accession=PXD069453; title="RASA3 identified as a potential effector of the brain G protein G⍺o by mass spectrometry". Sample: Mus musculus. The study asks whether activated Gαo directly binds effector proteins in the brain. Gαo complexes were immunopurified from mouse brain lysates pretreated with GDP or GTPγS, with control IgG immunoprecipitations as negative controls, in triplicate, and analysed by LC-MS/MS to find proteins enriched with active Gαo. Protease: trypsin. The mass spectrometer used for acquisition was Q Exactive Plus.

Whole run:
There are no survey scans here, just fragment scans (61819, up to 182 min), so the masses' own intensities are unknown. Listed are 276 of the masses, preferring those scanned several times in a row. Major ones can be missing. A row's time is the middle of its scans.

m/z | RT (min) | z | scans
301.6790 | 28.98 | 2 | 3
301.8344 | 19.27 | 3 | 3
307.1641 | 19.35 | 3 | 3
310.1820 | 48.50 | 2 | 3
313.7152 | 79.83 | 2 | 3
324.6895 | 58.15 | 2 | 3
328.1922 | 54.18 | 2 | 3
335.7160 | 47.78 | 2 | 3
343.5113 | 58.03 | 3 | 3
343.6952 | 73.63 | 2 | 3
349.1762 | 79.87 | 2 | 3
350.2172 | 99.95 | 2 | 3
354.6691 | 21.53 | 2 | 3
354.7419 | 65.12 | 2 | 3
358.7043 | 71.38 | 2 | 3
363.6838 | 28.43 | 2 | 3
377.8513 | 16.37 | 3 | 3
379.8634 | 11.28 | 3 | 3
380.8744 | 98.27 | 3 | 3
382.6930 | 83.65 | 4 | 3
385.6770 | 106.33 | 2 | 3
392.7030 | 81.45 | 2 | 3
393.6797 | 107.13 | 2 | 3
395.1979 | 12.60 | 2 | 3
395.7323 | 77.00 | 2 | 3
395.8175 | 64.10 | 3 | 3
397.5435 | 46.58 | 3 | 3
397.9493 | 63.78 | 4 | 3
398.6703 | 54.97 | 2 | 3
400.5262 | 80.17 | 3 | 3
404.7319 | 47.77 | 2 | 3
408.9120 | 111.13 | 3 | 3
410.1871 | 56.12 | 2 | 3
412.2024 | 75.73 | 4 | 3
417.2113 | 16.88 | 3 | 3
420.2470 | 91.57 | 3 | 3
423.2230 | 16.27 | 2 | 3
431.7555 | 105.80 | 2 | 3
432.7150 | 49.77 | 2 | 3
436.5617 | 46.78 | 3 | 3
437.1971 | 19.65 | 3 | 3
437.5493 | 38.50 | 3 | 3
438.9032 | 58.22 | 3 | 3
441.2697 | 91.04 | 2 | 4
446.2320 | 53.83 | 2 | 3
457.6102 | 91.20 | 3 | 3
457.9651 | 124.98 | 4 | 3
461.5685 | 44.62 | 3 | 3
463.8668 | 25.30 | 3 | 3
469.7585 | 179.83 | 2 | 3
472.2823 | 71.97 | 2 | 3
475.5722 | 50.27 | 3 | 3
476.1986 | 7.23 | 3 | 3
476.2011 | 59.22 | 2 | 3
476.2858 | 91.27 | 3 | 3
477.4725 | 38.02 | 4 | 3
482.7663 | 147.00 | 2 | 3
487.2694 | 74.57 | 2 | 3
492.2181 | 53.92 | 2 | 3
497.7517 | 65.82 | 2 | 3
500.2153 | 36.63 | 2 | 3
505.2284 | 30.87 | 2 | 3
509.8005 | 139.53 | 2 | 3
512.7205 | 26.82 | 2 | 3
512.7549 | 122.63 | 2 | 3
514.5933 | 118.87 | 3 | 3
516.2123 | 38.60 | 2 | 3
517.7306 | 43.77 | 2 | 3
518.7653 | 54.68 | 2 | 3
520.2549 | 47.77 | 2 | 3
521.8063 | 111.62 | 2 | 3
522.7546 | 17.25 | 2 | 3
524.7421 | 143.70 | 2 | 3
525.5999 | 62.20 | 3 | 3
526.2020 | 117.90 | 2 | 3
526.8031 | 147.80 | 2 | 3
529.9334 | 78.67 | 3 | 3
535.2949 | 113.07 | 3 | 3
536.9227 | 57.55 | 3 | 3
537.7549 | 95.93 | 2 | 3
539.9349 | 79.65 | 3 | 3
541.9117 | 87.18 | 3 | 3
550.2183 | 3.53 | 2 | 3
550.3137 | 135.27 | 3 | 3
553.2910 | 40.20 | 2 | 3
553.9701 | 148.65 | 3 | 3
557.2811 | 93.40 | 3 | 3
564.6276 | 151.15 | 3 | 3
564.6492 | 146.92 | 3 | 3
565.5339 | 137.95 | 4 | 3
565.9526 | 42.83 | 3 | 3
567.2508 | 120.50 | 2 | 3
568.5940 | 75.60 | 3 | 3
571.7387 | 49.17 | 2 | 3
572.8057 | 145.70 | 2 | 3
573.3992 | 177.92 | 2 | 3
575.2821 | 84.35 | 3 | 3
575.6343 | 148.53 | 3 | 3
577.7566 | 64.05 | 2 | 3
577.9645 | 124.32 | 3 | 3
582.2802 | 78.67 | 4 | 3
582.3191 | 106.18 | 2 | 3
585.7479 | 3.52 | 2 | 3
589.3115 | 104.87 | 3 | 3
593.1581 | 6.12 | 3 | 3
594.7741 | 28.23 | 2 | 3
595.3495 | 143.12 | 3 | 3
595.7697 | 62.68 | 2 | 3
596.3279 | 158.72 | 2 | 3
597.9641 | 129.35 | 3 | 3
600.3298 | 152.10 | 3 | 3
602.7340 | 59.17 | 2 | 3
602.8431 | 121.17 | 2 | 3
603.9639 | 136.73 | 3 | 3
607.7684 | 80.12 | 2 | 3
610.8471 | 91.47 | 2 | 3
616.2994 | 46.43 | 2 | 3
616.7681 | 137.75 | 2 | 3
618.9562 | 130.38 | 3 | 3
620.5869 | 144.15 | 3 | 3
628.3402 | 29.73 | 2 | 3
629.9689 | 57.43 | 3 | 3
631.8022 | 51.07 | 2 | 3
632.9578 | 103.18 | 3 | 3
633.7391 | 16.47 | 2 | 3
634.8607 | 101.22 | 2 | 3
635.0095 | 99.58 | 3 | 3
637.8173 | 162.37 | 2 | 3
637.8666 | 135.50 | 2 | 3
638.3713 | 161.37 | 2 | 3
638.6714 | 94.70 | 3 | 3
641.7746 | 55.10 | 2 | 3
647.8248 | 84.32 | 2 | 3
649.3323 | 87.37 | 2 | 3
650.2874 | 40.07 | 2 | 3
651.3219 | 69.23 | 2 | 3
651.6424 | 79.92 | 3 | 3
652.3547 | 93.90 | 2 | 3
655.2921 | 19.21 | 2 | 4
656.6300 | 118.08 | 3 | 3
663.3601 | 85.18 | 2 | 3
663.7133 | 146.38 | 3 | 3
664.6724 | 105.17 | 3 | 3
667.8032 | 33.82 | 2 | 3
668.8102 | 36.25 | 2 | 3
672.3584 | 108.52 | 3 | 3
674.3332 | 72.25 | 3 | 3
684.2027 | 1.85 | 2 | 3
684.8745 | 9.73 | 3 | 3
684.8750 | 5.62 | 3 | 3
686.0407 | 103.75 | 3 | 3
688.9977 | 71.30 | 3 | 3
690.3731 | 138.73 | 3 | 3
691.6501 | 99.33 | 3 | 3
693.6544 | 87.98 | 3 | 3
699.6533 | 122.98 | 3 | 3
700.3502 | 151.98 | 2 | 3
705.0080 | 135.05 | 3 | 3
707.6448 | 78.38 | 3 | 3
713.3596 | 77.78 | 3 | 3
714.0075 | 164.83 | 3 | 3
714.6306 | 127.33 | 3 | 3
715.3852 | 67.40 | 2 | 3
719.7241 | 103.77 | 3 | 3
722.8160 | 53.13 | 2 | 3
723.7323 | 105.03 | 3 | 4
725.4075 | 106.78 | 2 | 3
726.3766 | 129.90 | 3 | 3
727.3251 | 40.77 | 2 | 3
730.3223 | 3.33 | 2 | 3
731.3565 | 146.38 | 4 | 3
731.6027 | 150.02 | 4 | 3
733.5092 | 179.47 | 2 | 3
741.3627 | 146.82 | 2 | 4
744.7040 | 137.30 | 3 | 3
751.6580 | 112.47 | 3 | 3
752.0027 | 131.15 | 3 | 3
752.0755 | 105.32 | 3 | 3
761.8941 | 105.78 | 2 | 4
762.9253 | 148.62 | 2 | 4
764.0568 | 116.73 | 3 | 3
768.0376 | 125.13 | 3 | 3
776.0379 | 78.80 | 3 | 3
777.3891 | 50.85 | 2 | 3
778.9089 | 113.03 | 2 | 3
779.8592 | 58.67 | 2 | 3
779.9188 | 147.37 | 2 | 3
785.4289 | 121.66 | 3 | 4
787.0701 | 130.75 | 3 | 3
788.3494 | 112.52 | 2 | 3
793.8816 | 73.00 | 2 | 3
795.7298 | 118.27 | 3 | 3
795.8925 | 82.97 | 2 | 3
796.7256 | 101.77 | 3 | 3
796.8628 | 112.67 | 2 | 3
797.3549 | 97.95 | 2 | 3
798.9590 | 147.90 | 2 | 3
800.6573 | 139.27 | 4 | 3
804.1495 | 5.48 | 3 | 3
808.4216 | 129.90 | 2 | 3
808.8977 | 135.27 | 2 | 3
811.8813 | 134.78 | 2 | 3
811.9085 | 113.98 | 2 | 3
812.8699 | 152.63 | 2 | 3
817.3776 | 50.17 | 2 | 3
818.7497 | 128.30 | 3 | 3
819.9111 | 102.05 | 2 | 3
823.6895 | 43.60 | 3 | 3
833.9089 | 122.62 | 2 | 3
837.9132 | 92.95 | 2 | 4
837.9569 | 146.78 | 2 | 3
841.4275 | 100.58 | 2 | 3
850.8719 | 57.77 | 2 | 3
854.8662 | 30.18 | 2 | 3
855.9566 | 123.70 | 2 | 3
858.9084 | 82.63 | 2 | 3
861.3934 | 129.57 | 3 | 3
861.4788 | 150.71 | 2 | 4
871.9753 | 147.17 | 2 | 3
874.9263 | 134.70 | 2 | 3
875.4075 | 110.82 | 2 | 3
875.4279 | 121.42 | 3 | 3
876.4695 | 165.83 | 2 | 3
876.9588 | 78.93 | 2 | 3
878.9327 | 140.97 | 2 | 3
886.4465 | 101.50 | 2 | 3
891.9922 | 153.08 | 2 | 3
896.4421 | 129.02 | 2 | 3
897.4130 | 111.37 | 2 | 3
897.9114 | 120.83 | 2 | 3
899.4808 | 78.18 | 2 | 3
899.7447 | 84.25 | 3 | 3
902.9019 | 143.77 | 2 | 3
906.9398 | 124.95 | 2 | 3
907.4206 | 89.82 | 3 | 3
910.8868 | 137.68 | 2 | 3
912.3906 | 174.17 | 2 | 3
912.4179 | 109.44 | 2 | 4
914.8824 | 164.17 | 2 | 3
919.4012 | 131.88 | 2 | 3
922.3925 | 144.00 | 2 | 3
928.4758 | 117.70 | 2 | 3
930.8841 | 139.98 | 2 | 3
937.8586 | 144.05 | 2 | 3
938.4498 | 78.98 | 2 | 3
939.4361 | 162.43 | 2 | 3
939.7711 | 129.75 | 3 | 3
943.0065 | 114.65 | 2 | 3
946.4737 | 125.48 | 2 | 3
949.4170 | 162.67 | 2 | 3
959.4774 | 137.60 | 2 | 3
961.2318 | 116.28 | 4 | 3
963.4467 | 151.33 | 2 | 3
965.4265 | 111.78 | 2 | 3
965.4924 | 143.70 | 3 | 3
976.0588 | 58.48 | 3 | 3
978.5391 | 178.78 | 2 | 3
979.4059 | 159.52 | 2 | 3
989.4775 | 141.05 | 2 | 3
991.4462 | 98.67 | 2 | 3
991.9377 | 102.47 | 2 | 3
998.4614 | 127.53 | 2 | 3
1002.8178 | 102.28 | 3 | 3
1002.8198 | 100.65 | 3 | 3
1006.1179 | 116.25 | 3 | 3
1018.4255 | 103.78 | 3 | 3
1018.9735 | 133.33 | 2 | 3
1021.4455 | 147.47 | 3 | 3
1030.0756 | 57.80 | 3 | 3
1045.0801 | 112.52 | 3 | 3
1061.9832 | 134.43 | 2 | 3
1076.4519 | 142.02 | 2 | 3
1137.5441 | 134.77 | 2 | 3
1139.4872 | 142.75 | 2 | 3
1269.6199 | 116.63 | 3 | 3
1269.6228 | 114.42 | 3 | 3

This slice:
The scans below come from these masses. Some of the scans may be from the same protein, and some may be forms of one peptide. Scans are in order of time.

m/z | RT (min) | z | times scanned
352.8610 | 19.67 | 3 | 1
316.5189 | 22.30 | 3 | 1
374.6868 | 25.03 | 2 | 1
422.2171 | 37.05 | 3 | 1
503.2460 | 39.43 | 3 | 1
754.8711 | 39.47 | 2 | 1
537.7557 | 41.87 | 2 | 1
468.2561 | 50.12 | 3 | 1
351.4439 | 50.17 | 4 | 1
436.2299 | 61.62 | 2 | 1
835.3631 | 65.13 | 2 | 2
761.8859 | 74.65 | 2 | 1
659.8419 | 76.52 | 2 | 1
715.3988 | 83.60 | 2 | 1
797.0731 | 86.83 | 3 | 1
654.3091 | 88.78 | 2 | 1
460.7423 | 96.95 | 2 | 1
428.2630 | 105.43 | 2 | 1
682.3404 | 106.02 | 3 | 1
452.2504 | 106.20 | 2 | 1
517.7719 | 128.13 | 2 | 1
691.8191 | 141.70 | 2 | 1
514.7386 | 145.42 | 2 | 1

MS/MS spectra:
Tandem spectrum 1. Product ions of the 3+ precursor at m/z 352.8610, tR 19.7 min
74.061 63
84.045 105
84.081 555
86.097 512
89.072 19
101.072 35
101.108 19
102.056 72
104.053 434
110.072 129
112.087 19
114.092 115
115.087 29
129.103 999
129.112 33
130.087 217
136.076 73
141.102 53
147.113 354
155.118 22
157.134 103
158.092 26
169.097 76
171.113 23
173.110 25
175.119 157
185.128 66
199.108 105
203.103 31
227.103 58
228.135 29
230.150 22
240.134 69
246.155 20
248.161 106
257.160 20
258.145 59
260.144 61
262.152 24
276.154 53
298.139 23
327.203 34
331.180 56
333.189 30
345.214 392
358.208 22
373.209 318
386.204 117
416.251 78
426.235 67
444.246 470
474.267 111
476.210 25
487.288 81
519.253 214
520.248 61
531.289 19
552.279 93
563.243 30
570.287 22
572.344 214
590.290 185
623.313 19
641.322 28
Identified fragments: 147.113 -> y1, 74.061 -> y1^2+, 248.161 -> y2, 345.214 -> y3, 173.110 -> y3^2+, 416.251 -> y4, 487.288 -> y5, 257.160 -> b2, 386.204 -> b3, 570.287 -> b5, 641.322 -> b6, 129.103 -> y1-18, 130.087 -> y1-17, 230.150 -> y2-18, 327.203 -> y3-18, 240.134 -> b2-17, 552.279 -> b5-18, 623.313 -> b6-18, 101.108 -> a1, 358.208 -> a3, 84.045 -> immonium E-18, 84.081 -> immonium K-17, 101.072 -> immonium Q, 102.056 -> immonium E
First choice: KQEPSAAPTK
P(correct): 99%
Source protein: Protein phosphatase 1 regulatory subunit 12B (Ppp1r12b, Q8BG95)

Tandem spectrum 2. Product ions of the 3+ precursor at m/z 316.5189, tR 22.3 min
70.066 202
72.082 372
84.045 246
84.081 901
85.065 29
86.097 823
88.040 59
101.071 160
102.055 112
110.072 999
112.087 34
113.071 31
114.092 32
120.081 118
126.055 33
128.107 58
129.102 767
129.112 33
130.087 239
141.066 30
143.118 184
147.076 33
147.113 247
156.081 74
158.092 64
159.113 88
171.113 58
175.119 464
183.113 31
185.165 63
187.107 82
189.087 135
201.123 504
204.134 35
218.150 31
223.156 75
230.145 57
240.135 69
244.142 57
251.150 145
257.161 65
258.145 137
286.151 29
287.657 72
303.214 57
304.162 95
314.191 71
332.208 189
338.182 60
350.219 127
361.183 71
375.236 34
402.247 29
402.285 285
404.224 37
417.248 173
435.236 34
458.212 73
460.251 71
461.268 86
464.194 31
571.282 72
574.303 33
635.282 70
Identified fragments: 147.113 -> y1, 461.268 -> y4, 251.150 -> b2, 350.219 -> b3, 244.142 -> b4^2+, 574.303 -> b5, 287.657 -> b5^2+, 129.102 -> y1-18, 130.087 -> y1-17, 257.161 -> y2-18, 258.145 -> y2-17, 332.208 -> b3-18, 223.156 -> a2, 72.082 -> immonium V, 84.045 -> immonium Q-17, 84.081 -> immonium K-17, 86.097 -> immonium L/I, 101.071 -> immonium Q, 110.072 -> immonium H
First choice: HLVHSVQK
P(correct): 98%
Source protein: Disks large-associated protein 1 (Dlgap1, Q9D415) (or a close relative)

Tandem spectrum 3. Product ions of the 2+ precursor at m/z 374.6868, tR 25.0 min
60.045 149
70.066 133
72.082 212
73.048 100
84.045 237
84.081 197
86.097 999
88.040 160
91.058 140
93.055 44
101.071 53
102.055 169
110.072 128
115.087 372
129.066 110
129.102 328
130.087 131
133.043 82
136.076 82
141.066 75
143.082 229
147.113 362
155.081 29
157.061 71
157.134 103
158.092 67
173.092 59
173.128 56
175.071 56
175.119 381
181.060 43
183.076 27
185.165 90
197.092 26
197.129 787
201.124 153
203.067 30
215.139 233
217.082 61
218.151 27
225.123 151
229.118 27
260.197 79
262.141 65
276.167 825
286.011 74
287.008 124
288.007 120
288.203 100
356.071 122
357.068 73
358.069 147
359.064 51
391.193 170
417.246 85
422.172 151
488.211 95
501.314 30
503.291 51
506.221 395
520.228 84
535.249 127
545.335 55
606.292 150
Identified fragments: 147.113 -> y1, 262.141 -> y2, 422.172 -> y3, 606.292 -> y5, 143.082 -> b2, 129.102 -> y1-18, 130.087 -> y1-17, 115.087 -> a2, 84.081 -> immonium K-17, 86.097 -> immonium L/I, 88.040 -> immonium D, 133.043 -> immonium C(cam)
First choice: AAALC[Carbamidomethyl]DK
P(correct): 98%
Source protein: Serine/threonine-protein phosphatase 2A 55 kDa regulatory subunit B gamma isoform (Ppp2r2c, Q8BG02)

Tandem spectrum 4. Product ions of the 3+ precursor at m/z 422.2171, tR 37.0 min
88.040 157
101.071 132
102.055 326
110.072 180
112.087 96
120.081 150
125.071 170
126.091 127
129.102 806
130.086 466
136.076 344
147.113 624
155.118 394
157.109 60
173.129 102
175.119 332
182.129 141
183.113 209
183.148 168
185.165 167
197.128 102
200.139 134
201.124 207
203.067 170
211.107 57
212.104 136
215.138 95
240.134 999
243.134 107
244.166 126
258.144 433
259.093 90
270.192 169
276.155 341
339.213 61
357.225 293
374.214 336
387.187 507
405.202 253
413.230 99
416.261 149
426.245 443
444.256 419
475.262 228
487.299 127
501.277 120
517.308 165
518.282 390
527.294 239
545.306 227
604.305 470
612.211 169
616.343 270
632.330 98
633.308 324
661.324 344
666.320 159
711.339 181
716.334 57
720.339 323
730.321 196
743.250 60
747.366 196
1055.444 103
Identified fragments: 147.113 -> y1, 276.155 -> y2, 405.202 -> y3, 518.282 -> y4, 633.308 -> y5, 720.339 -> y6, 270.192 -> b2, 357.225 -> b3, 444.256 -> b4, 545.306 -> b5, 632.330 -> b6, 747.366 -> b7, 129.102 -> y1-18, 130.086 -> y1-17, 258.144 -> y2-18, 387.187 -> y3-18, 339.213 -> b3-18, 426.245 -> b4-18, 527.294 -> b5-18, 416.261 -> a4, 517.308 -> a5, 88.040 -> immonium D, 102.055 -> immonium E, 112.087 -> immonium R-17
First choice: RLSSTSDIEEK
P(correct): 99%
Source protein: Protein phosphatase 1 regulatory subunit 12B (Ppp1r12b, Q8BG95)

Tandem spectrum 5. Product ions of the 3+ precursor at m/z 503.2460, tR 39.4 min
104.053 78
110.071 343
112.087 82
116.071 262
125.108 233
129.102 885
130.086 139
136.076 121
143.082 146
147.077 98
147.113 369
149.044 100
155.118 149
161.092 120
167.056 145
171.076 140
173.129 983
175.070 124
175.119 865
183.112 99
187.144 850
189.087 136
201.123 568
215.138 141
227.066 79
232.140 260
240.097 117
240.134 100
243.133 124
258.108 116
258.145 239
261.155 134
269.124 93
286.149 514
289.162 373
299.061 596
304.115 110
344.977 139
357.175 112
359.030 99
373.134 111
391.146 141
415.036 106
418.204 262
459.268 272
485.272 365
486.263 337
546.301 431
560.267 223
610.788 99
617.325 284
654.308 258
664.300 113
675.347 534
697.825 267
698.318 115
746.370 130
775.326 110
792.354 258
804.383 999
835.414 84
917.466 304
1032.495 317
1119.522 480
Identified fragments: 175.119 -> y1, 289.162 -> y2, 418.204 -> y3, 546.301 -> y4, 675.347 -> y5, 804.383 -> y6, 917.466 -> y7, 1032.495 -> y8, 1119.522 -> y9, 560.267 -> y9^2+, 610.788 -> y10^2+, 654.308 -> y11^2+, 697.825 -> y12^2+, 201.123 -> b2, 183.112 -> b2-18, 173.129 -> a2, 147.077 -> SS-28 internal, 161.092 -> ST-28 internal, 171.076 -> ST-18 internal, 175.070 -> SS internal, 189.087 -> ST internal, 215.138 -> IE-28 internal, 240.134 -> EK-18 internal, 243.133 -> IE internal, 258.145 -> EK internal, 304.115 -> TSD internal, 391.146 -> STSD internal, 112.087 -> immonium R-17
First choice: LSSTSDIEEKENR
P(correct): 99%
Source protein: Protein phosphatase 1 regulatory subunit 12B (Ppp1r12b, Q8BG95)

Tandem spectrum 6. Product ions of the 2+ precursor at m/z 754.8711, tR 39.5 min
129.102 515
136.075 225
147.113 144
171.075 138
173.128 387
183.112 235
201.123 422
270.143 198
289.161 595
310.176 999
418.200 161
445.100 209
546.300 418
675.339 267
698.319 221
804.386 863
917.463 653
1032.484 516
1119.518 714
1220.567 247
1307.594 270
Identified fragments: 289.161 -> y2, 418.200 -> y3, 546.300 -> y4, 675.339 -> y5, 804.386 -> y6, 917.463 -> y7, 1032.484 -> y8, 1119.518 -> y9, 1220.567 -> y10, 1307.594 -> y11, 201.123 -> b2, 183.112 -> b2-18, 270.143 -> b3-18, 173.128 -> a2
First choice: LSSTSDIEEKENR with an M+1 precursor
P(correct): 90%
Source protein: Protein phosphatase 1 regulatory subunit 12B (Ppp1r12b, Q8BG95)

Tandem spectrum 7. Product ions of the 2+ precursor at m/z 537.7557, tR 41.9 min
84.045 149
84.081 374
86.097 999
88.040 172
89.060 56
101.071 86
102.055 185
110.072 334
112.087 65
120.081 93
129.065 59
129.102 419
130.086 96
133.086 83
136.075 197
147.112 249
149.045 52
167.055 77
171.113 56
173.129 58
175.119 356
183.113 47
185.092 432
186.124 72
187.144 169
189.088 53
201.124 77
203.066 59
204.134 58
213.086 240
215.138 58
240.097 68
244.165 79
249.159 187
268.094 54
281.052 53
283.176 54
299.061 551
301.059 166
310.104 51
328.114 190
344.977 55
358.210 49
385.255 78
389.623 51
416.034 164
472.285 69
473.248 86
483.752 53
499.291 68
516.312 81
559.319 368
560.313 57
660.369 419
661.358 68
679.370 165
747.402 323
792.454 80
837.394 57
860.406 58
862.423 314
Identified fragments: 175.119 -> y1, 385.255 -> y3, 472.285 -> y4, 559.319 -> y5, 660.369 -> y6, 747.402 -> y7, 862.423 -> y8, 213.086 -> b2, 328.114 -> b3, 310.104 -> b3-18, 88.040 -> a1, 185.092 -> a2, 189.088 -> ST internal, 203.066 -> DS internal, 86.097 -> immonium L/I, 112.087 -> immonium R-17
First choice: DPDSTSSPIR
P(correct): 99%
Source protein: Cadherin-10 (Cdh10, P70408)

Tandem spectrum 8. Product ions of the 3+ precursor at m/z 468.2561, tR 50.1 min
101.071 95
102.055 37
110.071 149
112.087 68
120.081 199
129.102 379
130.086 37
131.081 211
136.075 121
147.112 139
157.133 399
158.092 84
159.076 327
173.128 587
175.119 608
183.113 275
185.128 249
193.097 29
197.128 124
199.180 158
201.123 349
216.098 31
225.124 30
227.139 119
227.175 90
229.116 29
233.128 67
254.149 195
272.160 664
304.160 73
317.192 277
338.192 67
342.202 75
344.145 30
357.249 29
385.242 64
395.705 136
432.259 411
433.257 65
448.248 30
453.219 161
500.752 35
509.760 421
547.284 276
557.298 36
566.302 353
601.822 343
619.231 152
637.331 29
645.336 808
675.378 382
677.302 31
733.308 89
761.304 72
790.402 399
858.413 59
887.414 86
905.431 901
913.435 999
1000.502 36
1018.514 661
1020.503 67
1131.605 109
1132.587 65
Identified fragments: 175.119 -> y1, 304.160 -> y2, 432.259 -> y3, 547.284 -> y4, 675.378 -> y5, 338.192 -> y5^2+, 790.402 -> y6, 395.705 -> y6^2+, 905.431 -> y7, 453.219 -> y7^2+, 1018.514 -> y8, 509.760 -> y8^2+, 1131.605 -> y9, 566.302 -> y9^2+, 601.822 -> y10^2+, 645.336 -> y11^2+, 201.123 -> b2, 272.160 -> b3, 385.242 -> b4, 158.092 -> y1-17, 887.414 -> y7-18, 1000.502 -> y8-18, 500.752 -> y8-18^2+, 557.298 -> y9-18^2+, 183.113 -> b2-18, 254.149 -> b3-18, 173.128 -> a2, 357.249 -> a4, 131.081 -> SA-28 internal, 157.133 -> AL-28 internal, 159.076 -> SA internal, 185.128 -> AL internal, 199.180 -> LL-28 internal, 227.175 -> LL internal, 229.116 -> LD internal, 342.202 -> LLD internal, 344.145 -> LDD internal, 102.055 -> immonium E, 112.087 -> immonium R-17
First choice: ISALLDDKDKER
P(correct): 99%
Source protein: Protein phosphatase 1 regulatory subunit 12B (Ppp1r12b, Q8BG95)

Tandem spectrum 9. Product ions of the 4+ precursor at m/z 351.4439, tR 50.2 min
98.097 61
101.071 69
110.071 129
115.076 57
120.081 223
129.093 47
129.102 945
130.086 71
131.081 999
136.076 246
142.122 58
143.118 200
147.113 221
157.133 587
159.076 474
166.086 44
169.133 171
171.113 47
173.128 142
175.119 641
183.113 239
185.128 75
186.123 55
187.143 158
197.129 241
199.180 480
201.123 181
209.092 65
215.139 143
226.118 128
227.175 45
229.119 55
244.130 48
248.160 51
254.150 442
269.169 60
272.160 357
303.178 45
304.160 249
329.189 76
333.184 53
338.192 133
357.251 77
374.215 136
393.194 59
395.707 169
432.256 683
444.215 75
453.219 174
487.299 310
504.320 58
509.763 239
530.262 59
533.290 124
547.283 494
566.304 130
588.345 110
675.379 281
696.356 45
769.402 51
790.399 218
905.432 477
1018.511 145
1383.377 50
The same neutral mass as scan 8, at another charge and at about the same time. Recurring here: scan 8's y5^2+, y6, y6^2+, y7, y7^2+, y8, y8^2+ and y9^2+.
Identified fragments: 175.119 -> y1, 304.160 -> y2, 432.256 -> y3, 547.283 -> y4, 675.379 -> y5, 338.192 -> y5^2+, 790.399 -> y6, 395.707 -> y6^2+, 905.432 -> y7, 453.219 -> y7^2+, 1018.511 -> y8, 509.763 -> y8^2+, 566.304 -> y9^2+, 201.123 -> b2, 272.160 -> b3, 530.262 -> y4-17, 329.189 -> y5-18^2+, 444.215 -> y7-18^2+, 183.113 -> b2-18, 254.150 -> b3-18, 173.128 -> a2, 131.081 -> SA-28 internal, 157.133 -> AL-28 internal, 159.076 -> SA internal, 185.128 -> AL internal, 199.180 -> LL-28 internal, 227.175 -> LL internal, 229.119 -> LD internal, 244.130 -> DK internal
First choice: ISALLDDKDKER
P(correct): 99%
Source protein: Protein phosphatase 1 regulatory subunit 12B (Ppp1r12b, Q8BG95)

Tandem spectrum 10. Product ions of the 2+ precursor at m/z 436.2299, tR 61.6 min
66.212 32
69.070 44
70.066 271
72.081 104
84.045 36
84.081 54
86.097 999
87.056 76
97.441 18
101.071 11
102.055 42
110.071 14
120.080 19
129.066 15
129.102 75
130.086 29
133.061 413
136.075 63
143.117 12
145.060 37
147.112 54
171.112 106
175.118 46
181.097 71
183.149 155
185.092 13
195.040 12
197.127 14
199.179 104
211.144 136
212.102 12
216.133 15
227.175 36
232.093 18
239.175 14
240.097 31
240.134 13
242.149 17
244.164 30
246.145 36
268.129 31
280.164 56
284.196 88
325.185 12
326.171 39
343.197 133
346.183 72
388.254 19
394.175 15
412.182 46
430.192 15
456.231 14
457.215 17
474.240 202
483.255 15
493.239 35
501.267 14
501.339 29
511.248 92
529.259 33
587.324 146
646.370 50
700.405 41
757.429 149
Identified fragments: 133.061 -> y1, 246.145 -> y2, 343.197 -> y3, 145.060 -> b2, 232.093 -> b3, 430.192 -> b5, 529.259 -> b6, 325.185 -> y3-18, 326.171 -> y3-17, 412.182 -> b5-18, 511.248 -> b6-18, 501.267 -> a6, 183.149 -> PI-28 internal, 185.092 -> SP internal, 197.127 -> VP internal, 211.144 -> PI internal, 70.066 -> immonium P, 72.081 -> immonium V, 86.097 -> immonium L/I, 87.056 -> immonium N
First choice: SGSPTVPIN
P(correct): 99%
Source protein: Isoform 4 of Calcium/calmodulin-dependent protein kinase type II subunit delta (Camk2d, Q6PHZ2-5) (or a close relative)
Looks chimeric with: IGLIQGNR/2 at m/z 435.76, with 171.112 -> b2, 175.118 -> y1, 284.196 -> b3, 346.183 -> y3, 474.240 -> y4, 587.324 -> y5, 700.405 -> y6, 757.429 -> y7

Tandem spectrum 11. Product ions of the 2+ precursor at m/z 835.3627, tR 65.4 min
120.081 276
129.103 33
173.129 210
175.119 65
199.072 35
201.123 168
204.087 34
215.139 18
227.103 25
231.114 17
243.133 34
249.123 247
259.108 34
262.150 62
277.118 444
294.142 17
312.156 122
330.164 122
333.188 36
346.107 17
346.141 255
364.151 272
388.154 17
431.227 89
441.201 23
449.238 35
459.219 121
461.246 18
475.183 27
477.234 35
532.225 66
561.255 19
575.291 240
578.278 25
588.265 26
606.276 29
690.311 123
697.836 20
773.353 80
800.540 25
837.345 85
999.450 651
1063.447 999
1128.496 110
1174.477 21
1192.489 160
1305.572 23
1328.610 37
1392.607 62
Identified fragments: no assignments
First choice: no confident match

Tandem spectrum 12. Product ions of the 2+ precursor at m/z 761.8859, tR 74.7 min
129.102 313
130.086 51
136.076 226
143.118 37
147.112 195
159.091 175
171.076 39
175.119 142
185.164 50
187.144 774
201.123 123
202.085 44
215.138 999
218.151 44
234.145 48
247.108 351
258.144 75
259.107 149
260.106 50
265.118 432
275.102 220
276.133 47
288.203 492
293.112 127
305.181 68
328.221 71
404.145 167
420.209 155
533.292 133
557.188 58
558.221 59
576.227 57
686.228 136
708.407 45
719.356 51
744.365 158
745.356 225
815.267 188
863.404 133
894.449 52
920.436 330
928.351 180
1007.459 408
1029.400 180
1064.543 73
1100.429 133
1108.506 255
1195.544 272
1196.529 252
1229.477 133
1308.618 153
Identified fragments: 147.112 -> y1, 234.145 -> y2, 305.181 -> y3, 420.209 -> y4, 533.292 -> y5, 719.356 -> y7, 863.404 -> y9, 920.436 -> y10, 1007.459 -> y11, 1108.506 -> y12, 1195.544 -> y13, 1308.618 -> y14, 215.138 -> b2, 328.221 -> b3, 129.102 -> y1-18, 130.086 -> y1-17, 187.144 -> a2, 201.123 -> LS internal
First choice: TLLSTSGGSADIDASK
P(correct): 99%
Source protein: Volume-regulated anion channel subunit LRRC8B (Lrrc8b, Q5DU41)

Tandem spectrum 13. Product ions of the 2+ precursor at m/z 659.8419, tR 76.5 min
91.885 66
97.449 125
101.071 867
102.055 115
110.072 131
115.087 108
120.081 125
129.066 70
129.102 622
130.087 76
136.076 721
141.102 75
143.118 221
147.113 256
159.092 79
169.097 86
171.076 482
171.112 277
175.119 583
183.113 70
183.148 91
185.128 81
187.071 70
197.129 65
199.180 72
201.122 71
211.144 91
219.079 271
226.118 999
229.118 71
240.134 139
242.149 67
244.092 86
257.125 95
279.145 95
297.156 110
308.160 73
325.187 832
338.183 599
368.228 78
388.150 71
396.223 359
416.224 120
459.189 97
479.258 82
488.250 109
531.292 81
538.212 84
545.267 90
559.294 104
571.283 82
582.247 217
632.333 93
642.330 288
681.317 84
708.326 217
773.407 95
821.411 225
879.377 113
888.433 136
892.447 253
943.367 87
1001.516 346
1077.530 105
Identified fragments: 175.119 -> y1, 416.224 -> y4, 545.267 -> y5, 708.326 -> y6, 821.411 -> y7, 892.447 -> y8, 1077.530 -> y10, 171.112 -> b2, 242.149 -> b3, 143.118 -> a2, 257.125 -> AGQ internal, 101.071 -> immonium Q, 102.055 -> immonium E, 136.076 -> immonium Y
First choice: GLAGQALYEGPSR
P(correct): 99%
Source protein: Potassium channel subfamily T member 1 (Kcnt1, Q6ZPR4)

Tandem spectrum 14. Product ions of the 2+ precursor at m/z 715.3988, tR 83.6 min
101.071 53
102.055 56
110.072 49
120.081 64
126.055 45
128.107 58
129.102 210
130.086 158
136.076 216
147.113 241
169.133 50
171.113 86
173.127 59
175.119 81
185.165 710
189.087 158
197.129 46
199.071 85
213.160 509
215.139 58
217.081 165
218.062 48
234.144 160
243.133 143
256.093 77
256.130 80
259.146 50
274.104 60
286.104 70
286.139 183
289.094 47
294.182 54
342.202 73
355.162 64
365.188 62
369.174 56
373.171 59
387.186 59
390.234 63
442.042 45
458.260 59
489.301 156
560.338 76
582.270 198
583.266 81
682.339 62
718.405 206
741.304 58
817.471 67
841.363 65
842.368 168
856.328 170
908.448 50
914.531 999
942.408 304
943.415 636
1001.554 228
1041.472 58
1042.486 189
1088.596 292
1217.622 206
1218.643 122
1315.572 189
Identified fragments: 147.113 -> y1, 390.234 -> y4, 489.301 -> y5, 560.338 -> y6, 718.405 -> y8, 817.471 -> y9, 914.531 -> y10, 1001.554 -> y11, 1088.596 -> y12, 1217.622 -> y13, 213.160 -> b2, 342.202 -> b3, 129.102 -> y1-18, 130.086 -> y1-17, 185.165 -> a2, 169.133 -> PV-28 internal, 189.087 -> ES-28 internal, 197.129 -> PV internal, 199.071 -> ES-18 internal, 215.139 -> LE-28 internal, 217.081 -> ES internal, 243.133 -> LE internal, 102.055 -> immonium E
First choice: VLESSPVGTAVGSVK
P(correct): 99%
Source protein: Cadherin-10 (Cdh10, P70408)
Looks chimeric with: IGDTVTC[Carbamidomethyl]VC[Carbamidomethyl]QFK/2 at m/z 714.33, with 171.113 -> b2, 286.139 -> b3, 294.182 -> y2, 387.186 -> b4, 582.270 -> y4, 841.363 -> y6, 942.408 -> y7

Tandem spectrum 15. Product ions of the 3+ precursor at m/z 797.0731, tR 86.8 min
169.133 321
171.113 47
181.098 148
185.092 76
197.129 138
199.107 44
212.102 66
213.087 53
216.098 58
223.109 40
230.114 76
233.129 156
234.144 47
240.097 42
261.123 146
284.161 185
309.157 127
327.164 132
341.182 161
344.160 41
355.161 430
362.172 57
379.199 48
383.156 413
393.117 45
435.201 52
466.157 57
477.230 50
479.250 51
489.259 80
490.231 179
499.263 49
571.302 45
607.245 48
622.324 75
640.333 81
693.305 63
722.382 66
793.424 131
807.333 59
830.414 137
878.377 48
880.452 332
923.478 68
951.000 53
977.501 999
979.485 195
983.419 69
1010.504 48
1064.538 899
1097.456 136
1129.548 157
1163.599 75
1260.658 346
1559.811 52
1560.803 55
Identified fragments: 479.250 -> y4, 722.382 -> y6, 793.424 -> y7, 880.452 -> y8, 977.501 -> y9, 489.259 -> y9^2+, 1064.538 -> y10, 1163.599 -> y11, 1260.658 -> y12, 1559.811 -> y15, 261.123 -> b2, 362.172 -> b3, 490.231 -> b4, 830.414 -> b7, 1129.548 -> b10, 622.324 -> y12-17^2+, 344.160 -> b3-18, 1010.504 -> b9-18, 233.129 -> a2, 169.133 -> PV-28 internal, 171.113 -> PT-28 internal, 181.098 -> PT-18 internal, 185.092 -> SP internal, 197.129 -> PV internal, 199.107 -> PT internal, 212.102 -> TQ-18 internal, 213.087 -> PD internal, 230.114 -> TQ internal, 284.161 -> PVS internal, 309.157 -> PTQ-18 internal, 327.164 -> PTQ internal, 341.182 -> PDK internal, 499.263 -> PSASR internal, 640.333 -> PDKPTT internal, 1560.803 -> y15 isotope
First choice: YPTQPDKPTTPVSPSASRPSLY
P(correct): 99%
Source protein: Protein phosphatase 1 regulatory subunit 12B (Ppp1r12b, Q8BG95)

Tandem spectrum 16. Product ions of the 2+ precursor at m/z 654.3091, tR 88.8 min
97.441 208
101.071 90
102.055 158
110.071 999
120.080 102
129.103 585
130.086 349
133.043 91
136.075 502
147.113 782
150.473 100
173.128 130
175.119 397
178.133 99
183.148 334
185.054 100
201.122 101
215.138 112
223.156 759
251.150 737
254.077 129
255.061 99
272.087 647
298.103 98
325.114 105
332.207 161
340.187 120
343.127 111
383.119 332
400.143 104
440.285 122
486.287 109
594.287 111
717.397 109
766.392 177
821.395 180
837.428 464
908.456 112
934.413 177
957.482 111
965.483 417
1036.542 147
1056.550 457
Identified fragments: 147.113 -> y1, 766.392 -> y6, 837.428 -> y7, 908.456 -> y8, 965.483 -> y9, 1036.542 -> y10, 272.087 -> b2, 343.127 -> b3, 400.143 -> b4, 129.103 -> y1-18, 130.086 -> y1-17, 254.077 -> b2-18, 255.061 -> b2-17, 325.114 -> b3-18, 383.119 -> b4-17, 102.055 -> immonium E, 120.080 -> immonium F
First choice: [Acetyl]-DNAGAATEEFIK
P(correct): 50%
Could also be: something else - 50%
Source protein: Fructose-bisphosphate aldolase C (Aldoc, P05063), if the peptide is right

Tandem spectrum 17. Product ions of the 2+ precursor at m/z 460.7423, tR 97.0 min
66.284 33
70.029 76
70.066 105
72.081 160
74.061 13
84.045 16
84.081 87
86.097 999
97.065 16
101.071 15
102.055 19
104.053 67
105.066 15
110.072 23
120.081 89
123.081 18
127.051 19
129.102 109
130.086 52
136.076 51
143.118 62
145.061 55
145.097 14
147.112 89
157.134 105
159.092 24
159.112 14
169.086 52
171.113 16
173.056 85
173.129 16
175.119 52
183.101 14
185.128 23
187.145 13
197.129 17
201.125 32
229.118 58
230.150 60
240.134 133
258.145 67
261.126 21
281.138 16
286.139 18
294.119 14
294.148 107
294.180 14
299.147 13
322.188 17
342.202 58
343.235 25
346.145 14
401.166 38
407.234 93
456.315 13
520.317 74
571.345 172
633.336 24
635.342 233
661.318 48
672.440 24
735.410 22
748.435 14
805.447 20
Identified fragments: 147.112 -> y1, 294.148 -> y2, 407.234 -> y3, 520.317 -> y4, 635.342 -> y5, 805.447 -> y7, 173.056 -> b2, 286.139 -> b3, 401.166 -> b4, 129.102 -> y1-18, 130.086 -> y1-17, 230.150 -> y2-64, 343.235 -> y3-64, 456.315 -> y4-64, 571.345 -> y5-64, 145.061 -> a2, 258.145 -> a3, 143.118 -> GI-28 internal, 171.113 -> GI internal, 201.125 -> ID-28 internal, 229.118 -> ID internal, 261.126 -> LM[Oxidation] internal, 342.202 -> IDL internal, 84.081 -> immonium K-17, 86.097 -> immonium L/I, 104.053 -> immonium M
First choice: N[Deamidated]GIDLLM[Oxidation]K
P(correct): 99%
Source protein: Actin-related protein 2/3 complex subunit 5-like protein (Arpc5l, Q9D898)

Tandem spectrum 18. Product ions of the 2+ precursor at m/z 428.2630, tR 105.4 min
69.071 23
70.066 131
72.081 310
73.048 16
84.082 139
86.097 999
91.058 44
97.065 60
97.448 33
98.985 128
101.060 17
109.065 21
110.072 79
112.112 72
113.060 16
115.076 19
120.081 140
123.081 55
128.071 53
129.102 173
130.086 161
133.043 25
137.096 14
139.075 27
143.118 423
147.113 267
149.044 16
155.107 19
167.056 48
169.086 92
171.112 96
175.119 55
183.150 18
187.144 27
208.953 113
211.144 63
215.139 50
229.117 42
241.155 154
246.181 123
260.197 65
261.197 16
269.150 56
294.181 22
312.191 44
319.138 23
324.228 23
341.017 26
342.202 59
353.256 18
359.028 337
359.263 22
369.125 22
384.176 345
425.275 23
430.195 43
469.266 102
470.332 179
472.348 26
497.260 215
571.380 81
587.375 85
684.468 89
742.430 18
Identified fragments: no assignments
First choice: no confident match

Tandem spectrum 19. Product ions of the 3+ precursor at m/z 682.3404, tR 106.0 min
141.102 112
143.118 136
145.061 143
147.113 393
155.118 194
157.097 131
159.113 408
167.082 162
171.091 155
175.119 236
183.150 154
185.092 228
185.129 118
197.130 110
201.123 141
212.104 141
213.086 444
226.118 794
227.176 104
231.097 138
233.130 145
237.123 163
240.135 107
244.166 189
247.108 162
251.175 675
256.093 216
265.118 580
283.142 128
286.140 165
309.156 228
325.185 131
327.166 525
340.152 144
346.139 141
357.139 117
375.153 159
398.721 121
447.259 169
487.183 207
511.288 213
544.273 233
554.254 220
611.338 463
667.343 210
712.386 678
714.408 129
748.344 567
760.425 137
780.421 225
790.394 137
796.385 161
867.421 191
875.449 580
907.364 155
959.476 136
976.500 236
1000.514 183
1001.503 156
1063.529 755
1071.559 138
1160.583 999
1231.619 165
Identified fragments: 147.113 -> y1, 611.338 -> y5, 712.386 -> y6, 875.449 -> y7, 976.500 -> y8, 1063.529 -> y9, 1160.583 -> y10, 1231.619 -> y11, 145.061 -> b2, 375.153 -> b4, 959.476 -> y8-17, 256.093 -> b3-18, 357.139 -> b4-18, 796.385 -> b8-18, 867.421 -> b9-18, 286.140 -> PST internal, 309.156 -> TPQ-18 internal, 327.166 -> TPQ internal, 511.288 -> PQTIA internal
First choice: GSETPQTIAPSTYTSTYLK
P(correct): 99%
Source protein: Protein phosphatase 1 regulatory subunit 12B (Ppp1r12b, Q8BG95)

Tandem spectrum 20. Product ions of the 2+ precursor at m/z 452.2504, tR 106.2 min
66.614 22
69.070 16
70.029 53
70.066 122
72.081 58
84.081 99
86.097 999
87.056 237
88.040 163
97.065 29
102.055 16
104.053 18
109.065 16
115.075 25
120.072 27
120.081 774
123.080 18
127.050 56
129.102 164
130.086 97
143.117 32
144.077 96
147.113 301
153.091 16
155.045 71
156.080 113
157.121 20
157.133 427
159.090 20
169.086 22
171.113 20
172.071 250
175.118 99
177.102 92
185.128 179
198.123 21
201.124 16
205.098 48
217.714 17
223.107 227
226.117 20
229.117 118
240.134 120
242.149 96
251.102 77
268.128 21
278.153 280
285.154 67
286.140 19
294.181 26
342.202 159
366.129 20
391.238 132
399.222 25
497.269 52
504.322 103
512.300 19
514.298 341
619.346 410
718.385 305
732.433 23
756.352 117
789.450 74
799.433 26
Identified fragments: 147.113 -> y1, 278.153 -> y2, 391.238 -> y3, 504.322 -> y4, 619.346 -> y5, 732.433 -> y6, 789.450 -> y7, 172.071 -> b2, 285.154 -> b3, 129.102 -> y1-18, 130.086 -> y1-17, 155.045 -> b2-17, 268.128 -> b3-17, 87.056 -> a1, 144.077 -> a2, 143.117 -> GI-28 internal, 171.113 -> GI internal, 201.124 -> ID-28 internal, 229.117 -> ID internal, 286.140 -> GID internal, 342.202 -> IDL internal, 399.222 -> GIDL internal, 84.081 -> immonium K-17, 86.097 -> immonium L/I, 88.040 -> immonium D, 104.053 -> immonium M
First choice: NGIDLLMK
P(correct): 99%
Source protein: Actin-related protein 2/3 complex subunit 5-like protein (Arpc5l, Q9D898)

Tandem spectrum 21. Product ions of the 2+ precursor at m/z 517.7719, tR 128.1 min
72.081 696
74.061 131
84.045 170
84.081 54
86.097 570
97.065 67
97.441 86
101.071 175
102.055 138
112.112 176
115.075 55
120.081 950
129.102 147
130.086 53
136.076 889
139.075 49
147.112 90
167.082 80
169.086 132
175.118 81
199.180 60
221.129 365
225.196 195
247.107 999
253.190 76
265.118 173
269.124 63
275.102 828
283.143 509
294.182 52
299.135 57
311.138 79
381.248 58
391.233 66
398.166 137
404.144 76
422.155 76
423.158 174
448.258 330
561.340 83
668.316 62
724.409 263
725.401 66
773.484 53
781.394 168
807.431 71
Identified fragments: 147.112 -> y1, 294.182 -> y2, 391.233 -> y3, 448.258 -> y4, 561.340 -> y5, 724.409 -> y6, 311.138 -> b2, 129.102 -> y1-18, 130.086 -> y1-17, 283.143 -> a2, 84.081 -> immonium K-17, 86.097 -> immonium L/I, 120.081 -> immonium F, 136.076 -> immonium Y
First choice: FYYLGPFK
P(correct): 99%
Source protein: Cadherin-10 (Cdh10, P70408)

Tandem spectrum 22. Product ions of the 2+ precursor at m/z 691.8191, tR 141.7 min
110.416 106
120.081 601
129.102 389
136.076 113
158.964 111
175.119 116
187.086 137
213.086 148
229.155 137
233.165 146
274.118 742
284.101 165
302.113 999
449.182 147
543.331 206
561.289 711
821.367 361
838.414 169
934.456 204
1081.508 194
Identified fragments: 561.289 -> y5, 821.367 -> y7, 934.456 -> y8, 302.113 -> b2, 449.182 -> b3, 129.102 -> y1-18, 284.101 -> b2-18, 274.118 -> a2, 120.081 -> immonium F
First choice: DWFIEMPTESK
P(correct): 90%
Source protein: Microtubule-associated protein 2 (Map2, P20357)

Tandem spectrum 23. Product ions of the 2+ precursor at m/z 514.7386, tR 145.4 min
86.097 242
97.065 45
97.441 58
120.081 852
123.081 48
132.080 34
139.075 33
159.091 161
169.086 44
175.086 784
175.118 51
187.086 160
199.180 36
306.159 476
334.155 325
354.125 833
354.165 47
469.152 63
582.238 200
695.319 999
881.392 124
Identified fragments: 175.118 -> y1, 695.319 -> y7, 881.392 -> y8, 334.155 -> b2, 306.159 -> a2, 120.081 -> immonium F, 159.091 -> immonium W
First choice: FWGGDHPGR
P(correct): 90%
Source protein: Zinc finger protein 629 (Zfp629, A0A087WR77)

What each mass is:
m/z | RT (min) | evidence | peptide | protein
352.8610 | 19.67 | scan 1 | KQEPSAAPTK | Ppp1r12b
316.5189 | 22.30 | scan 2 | HLVHSVQK | Dlgap1 (or a close relative)
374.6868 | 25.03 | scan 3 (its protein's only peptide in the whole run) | AAALC[Carbamidomethyl]DK | Ppp2r2c (rests on one peptide)
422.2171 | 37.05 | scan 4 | RLSSTSDIEEK | Ppp1r12b
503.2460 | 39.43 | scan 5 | LSSTSDIEEKENR | Ppp1r12b
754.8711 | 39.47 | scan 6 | LSSTSDIEEKENR with an M+1 precursor | Ppp1r12b
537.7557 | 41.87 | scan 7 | DPDSTSSPIR | Cdh10
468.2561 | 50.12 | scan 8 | ISALLDDKDKER | Ppp1r12b
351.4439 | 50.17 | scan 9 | ISALLDDKDKER | Ppp1r12b
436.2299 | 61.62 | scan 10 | SGSPTVPIN | Camk2d (or a close relative)
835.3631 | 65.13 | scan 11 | unassigned | -
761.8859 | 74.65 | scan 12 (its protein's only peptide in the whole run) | TLLSTSGGSADIDASK | Lrrc8b (rests on one peptide)
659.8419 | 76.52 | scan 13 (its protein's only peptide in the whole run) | GLAGQALYEGPSR | Kcnt1 (rests on one peptide)
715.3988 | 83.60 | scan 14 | VLESSPVGTAVGSVK | Cdh10
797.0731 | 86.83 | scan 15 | YPTQPDKPTTPVSPSASRPSLY | Ppp1r12b
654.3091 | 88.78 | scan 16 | [Acetyl]-DNAGAATEEFIK (only a guess) | Aldoc, if the peptide is right
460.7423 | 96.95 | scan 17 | N[Deamidated]GIDLLM[Oxidation]K | Arpc5l
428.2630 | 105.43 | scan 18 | unassigned | -
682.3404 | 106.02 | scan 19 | GSETPQTIAPSTYTSTYLK | Ppp1r12b
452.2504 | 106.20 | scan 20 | NGIDLLMK | Arpc5l
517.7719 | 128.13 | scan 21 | FYYLGPFK | Cdh10
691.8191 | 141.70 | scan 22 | DWFIEMPTESK | Map2
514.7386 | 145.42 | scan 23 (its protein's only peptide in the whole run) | FWGGDHPGR | Zfp629 (rests on one peptide)

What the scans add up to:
- Scans 1, 4, 5, 6, 8, 9, 15 and 19: 6 peptides of Protein phosphatase 1 regulatory subunit 12B (Ppp1r12b, Q8BG95). These scans cover residues 476-487, 500-513, 536-554, 689-698 and 717-738 of its 976 residues.
- Scans 7, 14 and 21: 3 peptides of Cadherin-10 (Cdh10, P70408). These scans cover residues 278-292, 359-366 and 410-419 of its 788 residues.